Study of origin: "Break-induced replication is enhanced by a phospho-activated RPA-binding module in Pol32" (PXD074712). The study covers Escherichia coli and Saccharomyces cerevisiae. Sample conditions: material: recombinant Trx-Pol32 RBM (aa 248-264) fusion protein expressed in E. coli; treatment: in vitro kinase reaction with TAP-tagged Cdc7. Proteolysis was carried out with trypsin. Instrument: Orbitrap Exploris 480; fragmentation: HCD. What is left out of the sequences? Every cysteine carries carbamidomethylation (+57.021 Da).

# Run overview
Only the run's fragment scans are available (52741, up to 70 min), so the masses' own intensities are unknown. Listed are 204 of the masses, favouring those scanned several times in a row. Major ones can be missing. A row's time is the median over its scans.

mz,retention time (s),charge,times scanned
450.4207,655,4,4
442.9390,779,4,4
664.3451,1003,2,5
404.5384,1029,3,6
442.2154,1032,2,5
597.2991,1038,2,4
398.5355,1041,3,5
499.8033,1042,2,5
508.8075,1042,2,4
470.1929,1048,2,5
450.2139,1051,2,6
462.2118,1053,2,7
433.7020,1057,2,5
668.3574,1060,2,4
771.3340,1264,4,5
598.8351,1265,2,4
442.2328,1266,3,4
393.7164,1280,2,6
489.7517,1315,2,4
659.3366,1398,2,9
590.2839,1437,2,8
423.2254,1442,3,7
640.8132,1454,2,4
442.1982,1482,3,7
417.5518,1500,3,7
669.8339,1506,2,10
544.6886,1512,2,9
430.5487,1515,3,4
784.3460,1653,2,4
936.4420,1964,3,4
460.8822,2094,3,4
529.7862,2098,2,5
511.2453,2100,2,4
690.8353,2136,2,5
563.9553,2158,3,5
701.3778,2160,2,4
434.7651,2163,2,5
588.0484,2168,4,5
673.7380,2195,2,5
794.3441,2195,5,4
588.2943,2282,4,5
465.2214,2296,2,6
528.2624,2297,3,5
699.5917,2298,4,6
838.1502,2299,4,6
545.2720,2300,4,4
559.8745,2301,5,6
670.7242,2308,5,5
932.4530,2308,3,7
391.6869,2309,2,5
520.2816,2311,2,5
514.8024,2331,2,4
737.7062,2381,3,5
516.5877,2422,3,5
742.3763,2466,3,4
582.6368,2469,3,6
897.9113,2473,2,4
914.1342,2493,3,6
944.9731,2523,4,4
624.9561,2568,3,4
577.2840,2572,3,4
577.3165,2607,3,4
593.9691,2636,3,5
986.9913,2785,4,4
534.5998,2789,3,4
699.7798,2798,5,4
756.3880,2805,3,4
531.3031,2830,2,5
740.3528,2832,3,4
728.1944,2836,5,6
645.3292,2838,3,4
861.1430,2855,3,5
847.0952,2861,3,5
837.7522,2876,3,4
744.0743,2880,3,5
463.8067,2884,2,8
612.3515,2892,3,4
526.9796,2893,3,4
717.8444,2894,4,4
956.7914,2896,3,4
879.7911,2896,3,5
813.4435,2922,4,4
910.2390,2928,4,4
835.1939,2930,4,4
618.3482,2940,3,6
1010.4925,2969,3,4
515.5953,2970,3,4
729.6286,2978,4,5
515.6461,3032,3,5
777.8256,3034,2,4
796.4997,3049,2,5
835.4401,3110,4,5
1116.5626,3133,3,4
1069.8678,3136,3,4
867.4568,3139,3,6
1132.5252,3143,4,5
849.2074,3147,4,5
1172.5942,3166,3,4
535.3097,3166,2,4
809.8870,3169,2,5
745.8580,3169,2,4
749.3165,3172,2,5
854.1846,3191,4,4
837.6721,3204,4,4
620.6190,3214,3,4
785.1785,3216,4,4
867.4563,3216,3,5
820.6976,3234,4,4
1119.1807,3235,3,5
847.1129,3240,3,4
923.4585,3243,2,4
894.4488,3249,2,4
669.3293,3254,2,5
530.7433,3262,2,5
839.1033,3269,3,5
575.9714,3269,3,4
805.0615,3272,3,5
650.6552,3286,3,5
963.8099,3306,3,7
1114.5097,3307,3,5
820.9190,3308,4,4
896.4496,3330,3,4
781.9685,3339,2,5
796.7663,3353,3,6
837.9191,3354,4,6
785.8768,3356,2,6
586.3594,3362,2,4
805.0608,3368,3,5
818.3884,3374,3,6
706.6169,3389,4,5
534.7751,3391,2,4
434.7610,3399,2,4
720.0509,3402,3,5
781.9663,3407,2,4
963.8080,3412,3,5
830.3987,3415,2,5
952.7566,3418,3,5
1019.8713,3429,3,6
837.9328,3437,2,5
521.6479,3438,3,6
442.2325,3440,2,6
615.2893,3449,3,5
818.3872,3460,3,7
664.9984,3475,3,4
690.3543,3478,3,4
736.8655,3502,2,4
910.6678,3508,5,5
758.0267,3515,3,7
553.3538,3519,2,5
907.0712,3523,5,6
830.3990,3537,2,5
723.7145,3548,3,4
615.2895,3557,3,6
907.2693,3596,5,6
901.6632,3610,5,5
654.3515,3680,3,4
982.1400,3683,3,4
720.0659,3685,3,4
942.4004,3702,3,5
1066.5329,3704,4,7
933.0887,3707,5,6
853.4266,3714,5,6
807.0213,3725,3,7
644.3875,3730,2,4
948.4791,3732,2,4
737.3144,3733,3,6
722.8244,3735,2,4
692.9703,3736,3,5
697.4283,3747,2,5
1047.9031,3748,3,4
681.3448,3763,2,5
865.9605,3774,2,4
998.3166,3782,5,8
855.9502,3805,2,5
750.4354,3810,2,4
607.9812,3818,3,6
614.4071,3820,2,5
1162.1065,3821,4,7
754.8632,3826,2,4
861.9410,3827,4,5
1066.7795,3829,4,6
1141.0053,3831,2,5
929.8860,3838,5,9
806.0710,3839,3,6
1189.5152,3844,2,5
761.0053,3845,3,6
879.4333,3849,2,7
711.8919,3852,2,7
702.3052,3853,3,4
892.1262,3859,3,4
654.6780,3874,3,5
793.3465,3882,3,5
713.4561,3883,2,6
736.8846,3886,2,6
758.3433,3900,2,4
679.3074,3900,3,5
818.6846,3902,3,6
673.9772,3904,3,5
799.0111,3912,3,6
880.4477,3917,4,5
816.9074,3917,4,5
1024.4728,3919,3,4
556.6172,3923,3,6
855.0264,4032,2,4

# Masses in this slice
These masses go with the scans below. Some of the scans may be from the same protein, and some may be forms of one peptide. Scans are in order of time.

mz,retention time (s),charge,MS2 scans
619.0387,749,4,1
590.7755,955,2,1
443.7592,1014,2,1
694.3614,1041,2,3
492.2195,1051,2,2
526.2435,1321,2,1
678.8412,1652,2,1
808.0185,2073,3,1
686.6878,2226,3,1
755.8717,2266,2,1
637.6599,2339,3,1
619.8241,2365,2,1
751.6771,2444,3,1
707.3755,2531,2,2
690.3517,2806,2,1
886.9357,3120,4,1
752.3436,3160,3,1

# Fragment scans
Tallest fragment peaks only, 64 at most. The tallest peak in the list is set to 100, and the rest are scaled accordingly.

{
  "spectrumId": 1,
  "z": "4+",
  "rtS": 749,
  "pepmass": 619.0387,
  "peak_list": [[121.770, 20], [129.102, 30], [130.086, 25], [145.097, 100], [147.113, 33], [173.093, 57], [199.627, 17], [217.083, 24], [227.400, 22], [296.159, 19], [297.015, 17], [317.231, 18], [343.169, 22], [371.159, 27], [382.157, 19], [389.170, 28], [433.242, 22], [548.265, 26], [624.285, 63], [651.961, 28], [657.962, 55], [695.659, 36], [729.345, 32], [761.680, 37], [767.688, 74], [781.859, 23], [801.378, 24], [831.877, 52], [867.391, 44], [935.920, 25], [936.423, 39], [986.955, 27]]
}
Peaks accounted for: {"147.113": "y1", "433.242": "y5", "548.265": "y6", "343.169": "y7(2+)", "831.877": "y16(2+)", "867.391": "y17(2+)", "935.920": "y18(2+)", "624.285": "y18(3+)", "657.962": "y19(3+)", "695.659": "y20(3+)", "767.688": "y22(3+)", "801.378": "y23(3+)", "173.093": "b2", "389.170": "b4", "729.345": "b14(2+)", "129.102": "y1-H2O", "130.086": "y1-NH3", "371.159": "b4-H2O", "145.097": "a2", "217.083": "TD internal", "936.423": "y18(2+) isotope"}
Proposed sequence: ATDTLTHATAHAHEHGHHDAGGTK
Conf.: 99%

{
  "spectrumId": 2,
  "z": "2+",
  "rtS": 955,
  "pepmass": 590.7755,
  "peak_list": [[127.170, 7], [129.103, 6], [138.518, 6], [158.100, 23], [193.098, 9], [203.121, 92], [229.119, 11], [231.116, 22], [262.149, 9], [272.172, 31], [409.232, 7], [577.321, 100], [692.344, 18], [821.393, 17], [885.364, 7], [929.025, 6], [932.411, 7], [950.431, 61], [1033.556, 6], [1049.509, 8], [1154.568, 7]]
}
Peaks accounted for: {"272.172": "y2", "409.232": "y3", "577.321": "y5", "692.344": "y6", "821.393": "y7", "950.431": "y8", "1049.509": "y9", "231.116": "b2", "932.411": "y8-H2O", "203.121": "a2", "229.119": "VE internal"}
Proposed sequence: MVEEDPAHPR
Conf.: 99%

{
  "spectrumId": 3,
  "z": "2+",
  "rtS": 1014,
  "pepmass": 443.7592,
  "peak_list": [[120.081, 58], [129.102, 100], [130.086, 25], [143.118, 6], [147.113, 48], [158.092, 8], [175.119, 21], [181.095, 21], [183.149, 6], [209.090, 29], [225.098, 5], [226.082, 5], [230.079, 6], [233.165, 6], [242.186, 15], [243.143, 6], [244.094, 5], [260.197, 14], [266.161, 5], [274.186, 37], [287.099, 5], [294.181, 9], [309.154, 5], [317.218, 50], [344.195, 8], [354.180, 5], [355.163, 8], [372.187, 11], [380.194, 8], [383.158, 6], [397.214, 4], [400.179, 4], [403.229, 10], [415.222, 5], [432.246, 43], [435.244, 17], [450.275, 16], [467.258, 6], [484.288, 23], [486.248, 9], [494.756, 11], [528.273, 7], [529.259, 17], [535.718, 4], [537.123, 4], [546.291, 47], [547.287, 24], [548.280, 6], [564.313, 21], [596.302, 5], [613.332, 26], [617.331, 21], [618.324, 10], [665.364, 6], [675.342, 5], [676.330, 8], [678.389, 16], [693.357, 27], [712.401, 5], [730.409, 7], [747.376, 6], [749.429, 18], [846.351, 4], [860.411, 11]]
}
Peaks accounted for: {"175.119": "y1", "274.186": "y2", "403.229": "y3", "617.331": "y5", "730.409": "y6", "484.288": "b4", "613.332": "b5", "712.401": "b6", "158.092": "y1-NH3", "467.258": "b4-NH3", "596.302": "b5-NH3", "435.244": "p-NH3(2+)"}
Proposed sequence: RIVDEVR
Conf.: 95%

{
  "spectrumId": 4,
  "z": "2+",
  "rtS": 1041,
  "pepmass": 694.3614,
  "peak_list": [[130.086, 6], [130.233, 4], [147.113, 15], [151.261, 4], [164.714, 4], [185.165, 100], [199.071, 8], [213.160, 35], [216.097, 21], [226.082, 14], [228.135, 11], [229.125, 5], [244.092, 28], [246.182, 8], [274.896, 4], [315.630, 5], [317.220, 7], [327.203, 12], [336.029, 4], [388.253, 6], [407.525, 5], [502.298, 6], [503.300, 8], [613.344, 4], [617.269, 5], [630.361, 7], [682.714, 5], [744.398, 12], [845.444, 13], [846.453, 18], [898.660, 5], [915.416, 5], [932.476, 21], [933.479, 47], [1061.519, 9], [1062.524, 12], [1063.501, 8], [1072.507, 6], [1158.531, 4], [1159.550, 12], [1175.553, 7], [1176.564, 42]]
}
Peaks accounted for: {"147.113": "y1", "246.182": "y2", "317.220": "y3", "388.253": "y4", "502.298": "y5", "630.361": "y6", "744.398": "y7", "845.444": "y8", "932.476": "y9", "1061.519": "y10", "1175.553": "y11", "213.160": "b2", "327.203": "b3", "130.086": "y1-NH3", "1158.531": "y11-NH3", "185.165": "a2", "216.097": "TN internal", "226.082": "NE-H2O internal", "228.135": "IN internal", "244.092": "NE internal", "1062.524": "y10 isotope"}
Proposed sequence: VINESTNQNAAVK
Conf.: 99%

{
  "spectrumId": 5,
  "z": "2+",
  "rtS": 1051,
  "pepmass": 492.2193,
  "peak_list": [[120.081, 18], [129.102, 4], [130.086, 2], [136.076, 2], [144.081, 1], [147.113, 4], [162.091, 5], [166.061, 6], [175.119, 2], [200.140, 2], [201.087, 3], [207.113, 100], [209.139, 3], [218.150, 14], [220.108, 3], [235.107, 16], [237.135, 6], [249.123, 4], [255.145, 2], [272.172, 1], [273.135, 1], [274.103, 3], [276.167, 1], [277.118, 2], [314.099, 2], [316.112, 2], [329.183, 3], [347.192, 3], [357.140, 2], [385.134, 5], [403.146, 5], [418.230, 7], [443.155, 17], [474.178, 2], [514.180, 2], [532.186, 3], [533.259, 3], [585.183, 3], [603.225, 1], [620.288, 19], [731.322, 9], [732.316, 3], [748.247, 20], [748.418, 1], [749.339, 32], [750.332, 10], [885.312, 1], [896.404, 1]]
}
Peaks accounted for: {"147.113": "y1", "218.150": "y2", "347.192": "y3", "418.230": "y4", "533.259": "y5", "620.288": "y6", "896.404": "y8", "235.107": "b2", "129.102": "y1-H2O", "130.086": "y1-NH3", "200.140": "y2-H2O", "329.183": "y3-H2O", "731.322": "y7-H2O", "207.113": "a2", "201.087": "AE internal", "249.123": "FE-CO internal", "274.103": "SDA internal", "277.118": "FE internal", "316.112": "DAE internal", "403.146": "ESDA internal", "120.081": "imm F"}
Proposed sequence: SFESDAEAK
Conf.: 99%

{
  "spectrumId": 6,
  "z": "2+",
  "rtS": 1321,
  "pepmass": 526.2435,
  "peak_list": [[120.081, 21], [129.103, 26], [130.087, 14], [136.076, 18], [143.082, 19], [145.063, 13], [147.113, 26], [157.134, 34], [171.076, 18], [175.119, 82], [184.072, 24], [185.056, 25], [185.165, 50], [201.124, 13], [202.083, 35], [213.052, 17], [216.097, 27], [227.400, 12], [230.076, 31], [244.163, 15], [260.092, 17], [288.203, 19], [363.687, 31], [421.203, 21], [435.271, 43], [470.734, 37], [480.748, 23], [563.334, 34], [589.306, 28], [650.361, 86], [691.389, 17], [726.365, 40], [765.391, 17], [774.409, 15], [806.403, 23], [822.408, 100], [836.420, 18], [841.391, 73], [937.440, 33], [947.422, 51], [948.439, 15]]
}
Peaks accounted for: {"175.119": "y1", "288.203": "y2", "435.271": "y3", "563.334": "y4", "650.361": "y5", "765.391": "y6", "822.408": "y7", "937.440": "y8", "230.076": "b2", "213.052": "b2-NH3", "202.083": "a2", "216.097": "SQ internal", "120.081": "imm F"}
Proposed sequence: NDGDSQFIR
Conf.: 99%

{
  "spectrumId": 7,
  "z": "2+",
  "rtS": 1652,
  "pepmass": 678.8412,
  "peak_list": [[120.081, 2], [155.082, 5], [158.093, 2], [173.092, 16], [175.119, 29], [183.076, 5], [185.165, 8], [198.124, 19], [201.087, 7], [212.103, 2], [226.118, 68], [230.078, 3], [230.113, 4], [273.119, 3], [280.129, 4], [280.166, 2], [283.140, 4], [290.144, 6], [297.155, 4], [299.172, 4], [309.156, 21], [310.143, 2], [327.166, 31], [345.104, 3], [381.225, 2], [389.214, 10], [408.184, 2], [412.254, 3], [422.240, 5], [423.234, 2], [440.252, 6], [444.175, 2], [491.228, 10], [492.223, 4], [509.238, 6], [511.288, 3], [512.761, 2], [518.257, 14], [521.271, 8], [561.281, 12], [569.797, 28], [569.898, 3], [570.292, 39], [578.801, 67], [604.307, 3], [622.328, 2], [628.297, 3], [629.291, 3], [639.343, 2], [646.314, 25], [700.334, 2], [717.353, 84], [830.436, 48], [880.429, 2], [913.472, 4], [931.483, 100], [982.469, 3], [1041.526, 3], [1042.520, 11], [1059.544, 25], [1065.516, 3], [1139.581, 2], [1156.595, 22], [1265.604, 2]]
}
Peaks accounted for: {"175.119": "y1", "290.144": "y2", "389.214": "y3", "518.257": "y4", "646.314": "y5", "717.353": "y6", "830.436": "y7", "931.483": "y8", "1059.544": "y9", "1156.595": "y10", "578.801": "y10(2+)", "201.087": "b2", "158.093": "y1-NH3", "273.119": "y2-NH3", "629.291": "y5-NH3", "913.472": "y8-H2O", "1041.526": "y9-H2O", "1042.520": "y9-NH3", "521.271": "y9-H2O(2+)", "569.797": "y10-H2O(2+)", "570.292": "y10-NH3(2+)", "183.076": "b2-H2O", "280.129": "b3-H2O", "408.184": "b4-H2O", "509.238": "b5-H2O", "173.092": "a2", "198.124": "PQ-CO internal", "212.103": "QT-H2O internal", "226.118": "PQ internal", "230.113": "QT internal", "297.155": "APQ internal", "309.156": "PQT-H2O internal", "327.166": "PQT internal", "440.252": "PQTL internal", "511.288": "PQTLA internal", "639.343": "PQTLAQ internal"}
Proposed sequence: EAPQTLAQEVDR
Conf.: 99%

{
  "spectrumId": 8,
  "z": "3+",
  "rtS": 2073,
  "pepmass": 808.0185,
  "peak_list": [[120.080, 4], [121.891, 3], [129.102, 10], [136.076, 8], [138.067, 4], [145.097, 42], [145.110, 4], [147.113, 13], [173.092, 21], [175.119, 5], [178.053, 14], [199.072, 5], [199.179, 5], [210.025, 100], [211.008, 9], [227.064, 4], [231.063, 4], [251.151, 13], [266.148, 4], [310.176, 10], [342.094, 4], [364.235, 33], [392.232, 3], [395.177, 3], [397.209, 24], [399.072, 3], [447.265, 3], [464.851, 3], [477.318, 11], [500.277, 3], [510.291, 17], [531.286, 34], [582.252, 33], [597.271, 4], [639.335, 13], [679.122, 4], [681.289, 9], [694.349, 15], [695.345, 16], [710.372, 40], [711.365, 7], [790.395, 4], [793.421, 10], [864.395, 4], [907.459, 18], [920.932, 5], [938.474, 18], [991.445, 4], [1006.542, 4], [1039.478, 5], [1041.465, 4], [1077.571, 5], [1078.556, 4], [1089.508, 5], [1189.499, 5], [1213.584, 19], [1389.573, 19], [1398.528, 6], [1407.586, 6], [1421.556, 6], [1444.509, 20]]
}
Peaks accounted for: {"175.119": "y1", "531.286": "y5", "266.148": "y5(2+)", "694.349": "y6", "793.421": "y7", "397.209": "y7(2+)", "907.459": "y8", "1006.542": "y9", "1077.571": "y10", "1089.508": "y20(2+)", "227.064": "b2-H2O", "342.094": "b3-H2O", "1398.528": "b13-H2O", "136.076": "imm Y"}
Proposed sequence: EDDDDAEMTHSVAVNVYPATSR
Conf.: 90%

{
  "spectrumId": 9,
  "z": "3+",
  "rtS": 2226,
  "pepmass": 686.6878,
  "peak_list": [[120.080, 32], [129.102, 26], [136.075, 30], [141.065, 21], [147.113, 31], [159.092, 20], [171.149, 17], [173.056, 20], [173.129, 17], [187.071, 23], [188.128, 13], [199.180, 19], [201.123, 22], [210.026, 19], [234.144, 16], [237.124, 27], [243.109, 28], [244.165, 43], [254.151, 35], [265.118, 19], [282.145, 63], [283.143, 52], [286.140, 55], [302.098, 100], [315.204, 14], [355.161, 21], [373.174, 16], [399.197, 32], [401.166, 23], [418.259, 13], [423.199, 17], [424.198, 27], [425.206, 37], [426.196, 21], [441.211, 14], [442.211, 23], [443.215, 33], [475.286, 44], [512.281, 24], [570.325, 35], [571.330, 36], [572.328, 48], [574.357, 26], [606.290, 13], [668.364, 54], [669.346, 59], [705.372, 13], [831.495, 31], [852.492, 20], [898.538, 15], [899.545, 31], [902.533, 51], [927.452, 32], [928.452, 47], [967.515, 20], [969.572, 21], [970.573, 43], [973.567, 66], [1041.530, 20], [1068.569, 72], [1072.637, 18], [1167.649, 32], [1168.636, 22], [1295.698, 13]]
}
Peaks accounted for: {"147.113": "y1", "399.197": "y3", "512.281": "y4", "852.492": "y7", "967.515": "y8", "1068.569": "y9", "1295.698": "y11", "705.372": "y12(2+)", "187.071": "b2", "286.140": "b3", "129.102": "y1-H2O", "136.075": "imm Y"}
Proposed sequence: ADVVTYNQVTDVQILHDK
Conf.: 99%

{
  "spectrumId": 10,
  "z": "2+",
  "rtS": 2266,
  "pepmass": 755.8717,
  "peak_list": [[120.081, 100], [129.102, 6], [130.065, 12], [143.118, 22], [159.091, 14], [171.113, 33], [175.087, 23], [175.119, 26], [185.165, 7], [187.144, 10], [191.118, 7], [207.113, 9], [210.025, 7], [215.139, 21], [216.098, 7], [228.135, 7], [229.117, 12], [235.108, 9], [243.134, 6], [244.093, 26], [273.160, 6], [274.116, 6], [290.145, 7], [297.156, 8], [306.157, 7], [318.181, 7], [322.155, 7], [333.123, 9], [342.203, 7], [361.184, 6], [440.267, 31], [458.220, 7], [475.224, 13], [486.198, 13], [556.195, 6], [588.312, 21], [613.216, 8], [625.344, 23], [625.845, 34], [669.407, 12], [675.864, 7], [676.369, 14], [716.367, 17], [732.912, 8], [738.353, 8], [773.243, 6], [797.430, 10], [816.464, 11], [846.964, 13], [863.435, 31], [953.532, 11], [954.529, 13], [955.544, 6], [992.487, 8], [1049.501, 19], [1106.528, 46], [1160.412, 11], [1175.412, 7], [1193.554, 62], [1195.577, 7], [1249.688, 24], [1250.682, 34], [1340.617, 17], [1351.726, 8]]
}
Peaks accounted for: {"175.119": "y1", "290.145": "y2", "361.184": "y3", "475.224": "y4", "588.312": "y5", "716.367": "y6", "863.435": "y7", "992.487": "y8", "1049.501": "y9", "1106.528": "y10", "1193.554": "y11", "1340.617": "y12", "171.113": "b2", "318.181": "b3", "143.118": "a2", "207.113": "FS-CO internal", "228.135": "LN internal", "235.108": "FS internal", "120.081": "imm F"}
Proposed sequence: VAFSGGEFQLNADR
Conf.: 90%
Probable second peptide in the scan: GDALTLVELTPAQHFTKPPAR (3+), giving b3 244.093, y6 669.407, y8 953.532, y11 1249.688

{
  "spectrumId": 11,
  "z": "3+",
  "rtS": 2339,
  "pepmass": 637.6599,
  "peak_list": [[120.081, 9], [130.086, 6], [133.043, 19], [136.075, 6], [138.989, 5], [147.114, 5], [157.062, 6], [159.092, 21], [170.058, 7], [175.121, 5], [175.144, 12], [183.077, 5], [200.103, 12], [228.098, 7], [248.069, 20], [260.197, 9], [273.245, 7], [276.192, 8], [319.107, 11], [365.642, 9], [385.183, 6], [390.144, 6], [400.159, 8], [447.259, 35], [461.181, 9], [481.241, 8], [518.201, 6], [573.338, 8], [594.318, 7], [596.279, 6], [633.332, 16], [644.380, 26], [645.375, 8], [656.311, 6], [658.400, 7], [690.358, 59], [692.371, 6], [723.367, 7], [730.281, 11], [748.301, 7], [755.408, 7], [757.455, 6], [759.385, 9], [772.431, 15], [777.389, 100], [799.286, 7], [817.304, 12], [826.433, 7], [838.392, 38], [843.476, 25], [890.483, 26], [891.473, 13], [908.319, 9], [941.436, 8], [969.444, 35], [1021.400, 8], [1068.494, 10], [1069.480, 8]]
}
Peaks accounted for: {"147.114": "y1", "260.197": "y2", "573.338": "y5", "644.380": "y6", "772.431": "y7", "843.476": "y8", "481.241": "b4", "594.318": "b5", "723.367": "b6", "838.392": "b7", "969.444": "b8", "1068.494": "b9", "130.086": "y1-NH3", "755.408": "y7-NH3", "826.433": "y8-NH3", "941.436": "a8", "385.183": "AQAN internal"}
Proposed sequence: IETHLEDMVAQANAQLK
Conf.: 99%

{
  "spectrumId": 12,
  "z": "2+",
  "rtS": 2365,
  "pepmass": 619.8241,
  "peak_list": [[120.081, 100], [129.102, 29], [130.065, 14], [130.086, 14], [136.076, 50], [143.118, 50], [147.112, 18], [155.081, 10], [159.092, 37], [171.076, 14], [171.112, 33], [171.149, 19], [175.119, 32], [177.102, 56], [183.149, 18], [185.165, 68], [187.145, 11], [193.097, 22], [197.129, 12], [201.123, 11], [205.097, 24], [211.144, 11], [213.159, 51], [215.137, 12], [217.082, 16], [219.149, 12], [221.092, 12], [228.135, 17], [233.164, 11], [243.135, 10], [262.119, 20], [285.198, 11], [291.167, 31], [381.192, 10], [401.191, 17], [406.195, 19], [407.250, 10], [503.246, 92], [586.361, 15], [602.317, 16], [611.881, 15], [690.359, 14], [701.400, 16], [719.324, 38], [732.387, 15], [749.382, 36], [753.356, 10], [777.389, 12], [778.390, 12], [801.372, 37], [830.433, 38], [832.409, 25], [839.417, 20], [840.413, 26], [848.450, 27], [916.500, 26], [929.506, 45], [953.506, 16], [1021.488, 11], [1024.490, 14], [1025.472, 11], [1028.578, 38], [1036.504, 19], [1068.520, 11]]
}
Peaks accounted for: {"147.112": "y1", "291.167": "y3", "406.195": "y4", "503.246": "y5", "602.317": "y6", "749.382": "y7", "848.450": "y8", "1068.520": "y10", "171.112": "b2", "228.135": "b3", "129.102": "y1-H2O", "130.086": "y1-NH3", "830.433": "y8-H2O", "143.118": "a2", "120.081": "imm F", "136.076": "imm Y"}
Proposed sequence: GLGYVFVPDGSK
Conf.: 99%

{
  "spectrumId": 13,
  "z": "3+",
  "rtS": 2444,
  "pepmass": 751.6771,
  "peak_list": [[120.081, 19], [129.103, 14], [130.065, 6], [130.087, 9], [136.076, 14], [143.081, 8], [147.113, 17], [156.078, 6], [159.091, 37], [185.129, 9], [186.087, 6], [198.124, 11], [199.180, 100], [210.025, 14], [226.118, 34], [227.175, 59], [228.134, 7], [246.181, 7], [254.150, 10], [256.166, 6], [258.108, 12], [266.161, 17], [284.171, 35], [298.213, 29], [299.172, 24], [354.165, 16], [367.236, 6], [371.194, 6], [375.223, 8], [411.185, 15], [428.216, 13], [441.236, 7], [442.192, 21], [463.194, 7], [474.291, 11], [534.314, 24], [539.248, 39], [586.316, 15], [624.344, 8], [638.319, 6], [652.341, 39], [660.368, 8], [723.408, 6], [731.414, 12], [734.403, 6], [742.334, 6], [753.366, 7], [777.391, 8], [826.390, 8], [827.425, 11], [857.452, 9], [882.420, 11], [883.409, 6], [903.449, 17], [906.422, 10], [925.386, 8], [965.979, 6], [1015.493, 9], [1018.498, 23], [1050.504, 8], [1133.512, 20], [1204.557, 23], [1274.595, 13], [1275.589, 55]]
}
Peaks accounted for: no ion series assigned
Proposed sequence: none found

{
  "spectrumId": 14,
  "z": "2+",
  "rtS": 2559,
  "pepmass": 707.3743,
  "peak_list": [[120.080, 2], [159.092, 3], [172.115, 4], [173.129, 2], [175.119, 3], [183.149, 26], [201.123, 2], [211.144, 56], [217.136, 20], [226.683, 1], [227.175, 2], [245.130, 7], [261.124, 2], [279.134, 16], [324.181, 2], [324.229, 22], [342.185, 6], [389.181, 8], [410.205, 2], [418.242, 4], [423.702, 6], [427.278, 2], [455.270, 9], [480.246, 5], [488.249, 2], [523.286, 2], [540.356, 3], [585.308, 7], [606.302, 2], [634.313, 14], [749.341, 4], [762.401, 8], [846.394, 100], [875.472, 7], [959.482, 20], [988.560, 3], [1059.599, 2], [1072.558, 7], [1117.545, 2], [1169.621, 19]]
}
Peaks accounted for: {"175.119": "y1", "418.242": "y4", "634.313": "y6", "749.341": "y7", "846.394": "y8", "423.702": "y8(2+)", "959.482": "y9", "480.246": "y9(2+)", "1072.558": "y10", "1169.621": "y11", "585.308": "y11(2+)", "245.130": "b2", "342.185": "b3", "455.270": "b4", "217.136": "a2", "183.149": "LP-CO internal", "211.144": "LP internal", "227.175": "LL internal", "324.229": "LPL internal"}
Proposed sequence: MLPLLPDSEGSVR
Conf.: 99%

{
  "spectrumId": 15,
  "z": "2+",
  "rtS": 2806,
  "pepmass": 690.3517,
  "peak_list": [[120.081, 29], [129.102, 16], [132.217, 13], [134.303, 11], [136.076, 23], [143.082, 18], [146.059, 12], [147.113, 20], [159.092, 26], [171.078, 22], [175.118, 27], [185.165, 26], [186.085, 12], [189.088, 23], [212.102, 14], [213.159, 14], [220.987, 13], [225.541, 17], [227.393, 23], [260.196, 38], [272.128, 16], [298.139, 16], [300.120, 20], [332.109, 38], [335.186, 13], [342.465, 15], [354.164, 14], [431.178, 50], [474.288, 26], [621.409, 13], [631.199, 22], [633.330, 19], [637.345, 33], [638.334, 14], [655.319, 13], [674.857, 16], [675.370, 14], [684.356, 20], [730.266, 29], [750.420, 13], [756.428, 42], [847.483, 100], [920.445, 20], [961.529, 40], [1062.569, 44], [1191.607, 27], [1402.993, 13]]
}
Peaks accounted for: {"175.118": "y1", "474.288": "y3", "637.345": "y4", "750.420": "y5", "847.483": "y6", "961.529": "y7", "1062.569": "y8", "1191.607": "y9", "189.088": "b2", "638.334": "y10-NH3(2+)", "171.078": "b2-H2O", "300.120": "b3-H2O", "212.102": "NP internal", "136.076": "imm Y", "159.092": "imm W"}
Proposed sequence: STETNPLYWLR
Conf.: 99%

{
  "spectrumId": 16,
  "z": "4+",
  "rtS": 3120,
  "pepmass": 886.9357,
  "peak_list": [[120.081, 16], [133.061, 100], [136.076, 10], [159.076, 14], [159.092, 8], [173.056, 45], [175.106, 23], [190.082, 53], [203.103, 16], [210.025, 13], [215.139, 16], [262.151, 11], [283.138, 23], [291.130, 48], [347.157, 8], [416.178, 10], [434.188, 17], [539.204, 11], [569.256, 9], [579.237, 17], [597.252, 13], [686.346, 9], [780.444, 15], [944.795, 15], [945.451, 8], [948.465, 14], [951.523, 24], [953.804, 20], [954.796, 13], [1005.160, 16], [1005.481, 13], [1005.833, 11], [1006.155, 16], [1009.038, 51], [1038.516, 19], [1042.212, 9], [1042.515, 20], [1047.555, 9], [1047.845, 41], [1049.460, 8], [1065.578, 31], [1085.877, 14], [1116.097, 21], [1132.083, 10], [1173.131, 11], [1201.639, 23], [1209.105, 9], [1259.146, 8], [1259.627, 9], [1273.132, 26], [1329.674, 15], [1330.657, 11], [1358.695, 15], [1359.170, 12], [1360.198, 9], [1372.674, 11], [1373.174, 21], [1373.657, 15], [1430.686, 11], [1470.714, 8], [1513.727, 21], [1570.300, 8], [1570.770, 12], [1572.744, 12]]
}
Peaks accounted for: no ion series assigned
Proposed sequence: none found

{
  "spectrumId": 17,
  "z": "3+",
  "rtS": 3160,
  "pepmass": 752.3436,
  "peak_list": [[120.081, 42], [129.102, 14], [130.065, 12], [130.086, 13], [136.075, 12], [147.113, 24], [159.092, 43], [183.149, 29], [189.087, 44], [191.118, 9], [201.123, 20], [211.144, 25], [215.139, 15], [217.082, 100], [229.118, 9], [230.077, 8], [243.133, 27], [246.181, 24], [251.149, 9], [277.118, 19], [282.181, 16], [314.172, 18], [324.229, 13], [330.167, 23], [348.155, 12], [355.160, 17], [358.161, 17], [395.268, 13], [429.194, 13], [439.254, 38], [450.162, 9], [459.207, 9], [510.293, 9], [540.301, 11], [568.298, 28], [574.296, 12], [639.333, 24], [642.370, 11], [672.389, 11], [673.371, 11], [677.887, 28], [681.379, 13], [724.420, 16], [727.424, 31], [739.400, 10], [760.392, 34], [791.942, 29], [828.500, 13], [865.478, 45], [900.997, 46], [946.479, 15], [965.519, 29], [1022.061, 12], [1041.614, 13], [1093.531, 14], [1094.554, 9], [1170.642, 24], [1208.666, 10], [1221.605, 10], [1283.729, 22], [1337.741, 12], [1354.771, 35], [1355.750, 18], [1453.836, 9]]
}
Peaks accounted for: {"574.296": "y5", "673.371": "y6", "760.392": "y7", "946.479": "y8", "1093.531": "y9", "1221.605": "y10", "230.077": "b2", "450.162": "b4", "120.081": "imm F", "136.075": "imm Y", "159.092": "imm W"}
Proposed sequence: NDYGMPEQVQFWSVADNVR
Conf.: 90%

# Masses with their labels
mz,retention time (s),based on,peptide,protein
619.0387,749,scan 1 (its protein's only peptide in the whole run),ATDTLTHATAHAHEHGHHDAGGTK,cyoC (rests on one peptide)
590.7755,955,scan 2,MVEEDPAHPR,ompR
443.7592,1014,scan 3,RIVDEVR,usg
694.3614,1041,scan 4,VINESTNQNAAVK,secF
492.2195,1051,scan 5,SFESDAEAK,yhbS
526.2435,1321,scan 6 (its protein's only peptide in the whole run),NDGDSQFIR,rpoN (rests on one peptide)
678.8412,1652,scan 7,EAPQTLAQEVDR,ydgA
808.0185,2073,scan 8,EDDDDAEMTHSVAVNVYPATSR,phoQ
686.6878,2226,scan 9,ADVVTYNQVTDVQILHDK,cysP
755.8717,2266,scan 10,VAFSGGEFQLNADR,ydgA
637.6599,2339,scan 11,IETHLEDMVAQANAQLK,ydgA
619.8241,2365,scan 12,GLGYVFVPDGSK,ompR
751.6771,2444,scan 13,unassigned,-
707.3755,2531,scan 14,MLPLLPDSEGSVR,usg
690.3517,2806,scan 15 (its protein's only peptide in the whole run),STETNPLYWLR,qseG (rests on one peptide)
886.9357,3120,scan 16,unassigned,-
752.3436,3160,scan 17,NDYGMPEQVQFWSVADNVR,usg

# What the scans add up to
- Scans 2 and 12: 2 peptides of DNA-binding dual transcriptional regulator OmpR (ompR, P0AA18). These scans cover residues 211-220 and 227-238 of its 239 residues.
- Scans 3, 14 and 17: 3 peptides of USG-1 protein (usg, P08390). These scans cover residues 199-211, 215-221 and 299-317 of its 337 residues.
- Scans 7, 10 and 11: 3 peptides of Protein YdgA (ydgA, P77804). These scans cover residues 29-45, 171-184 and 386-397 of its 502 residues.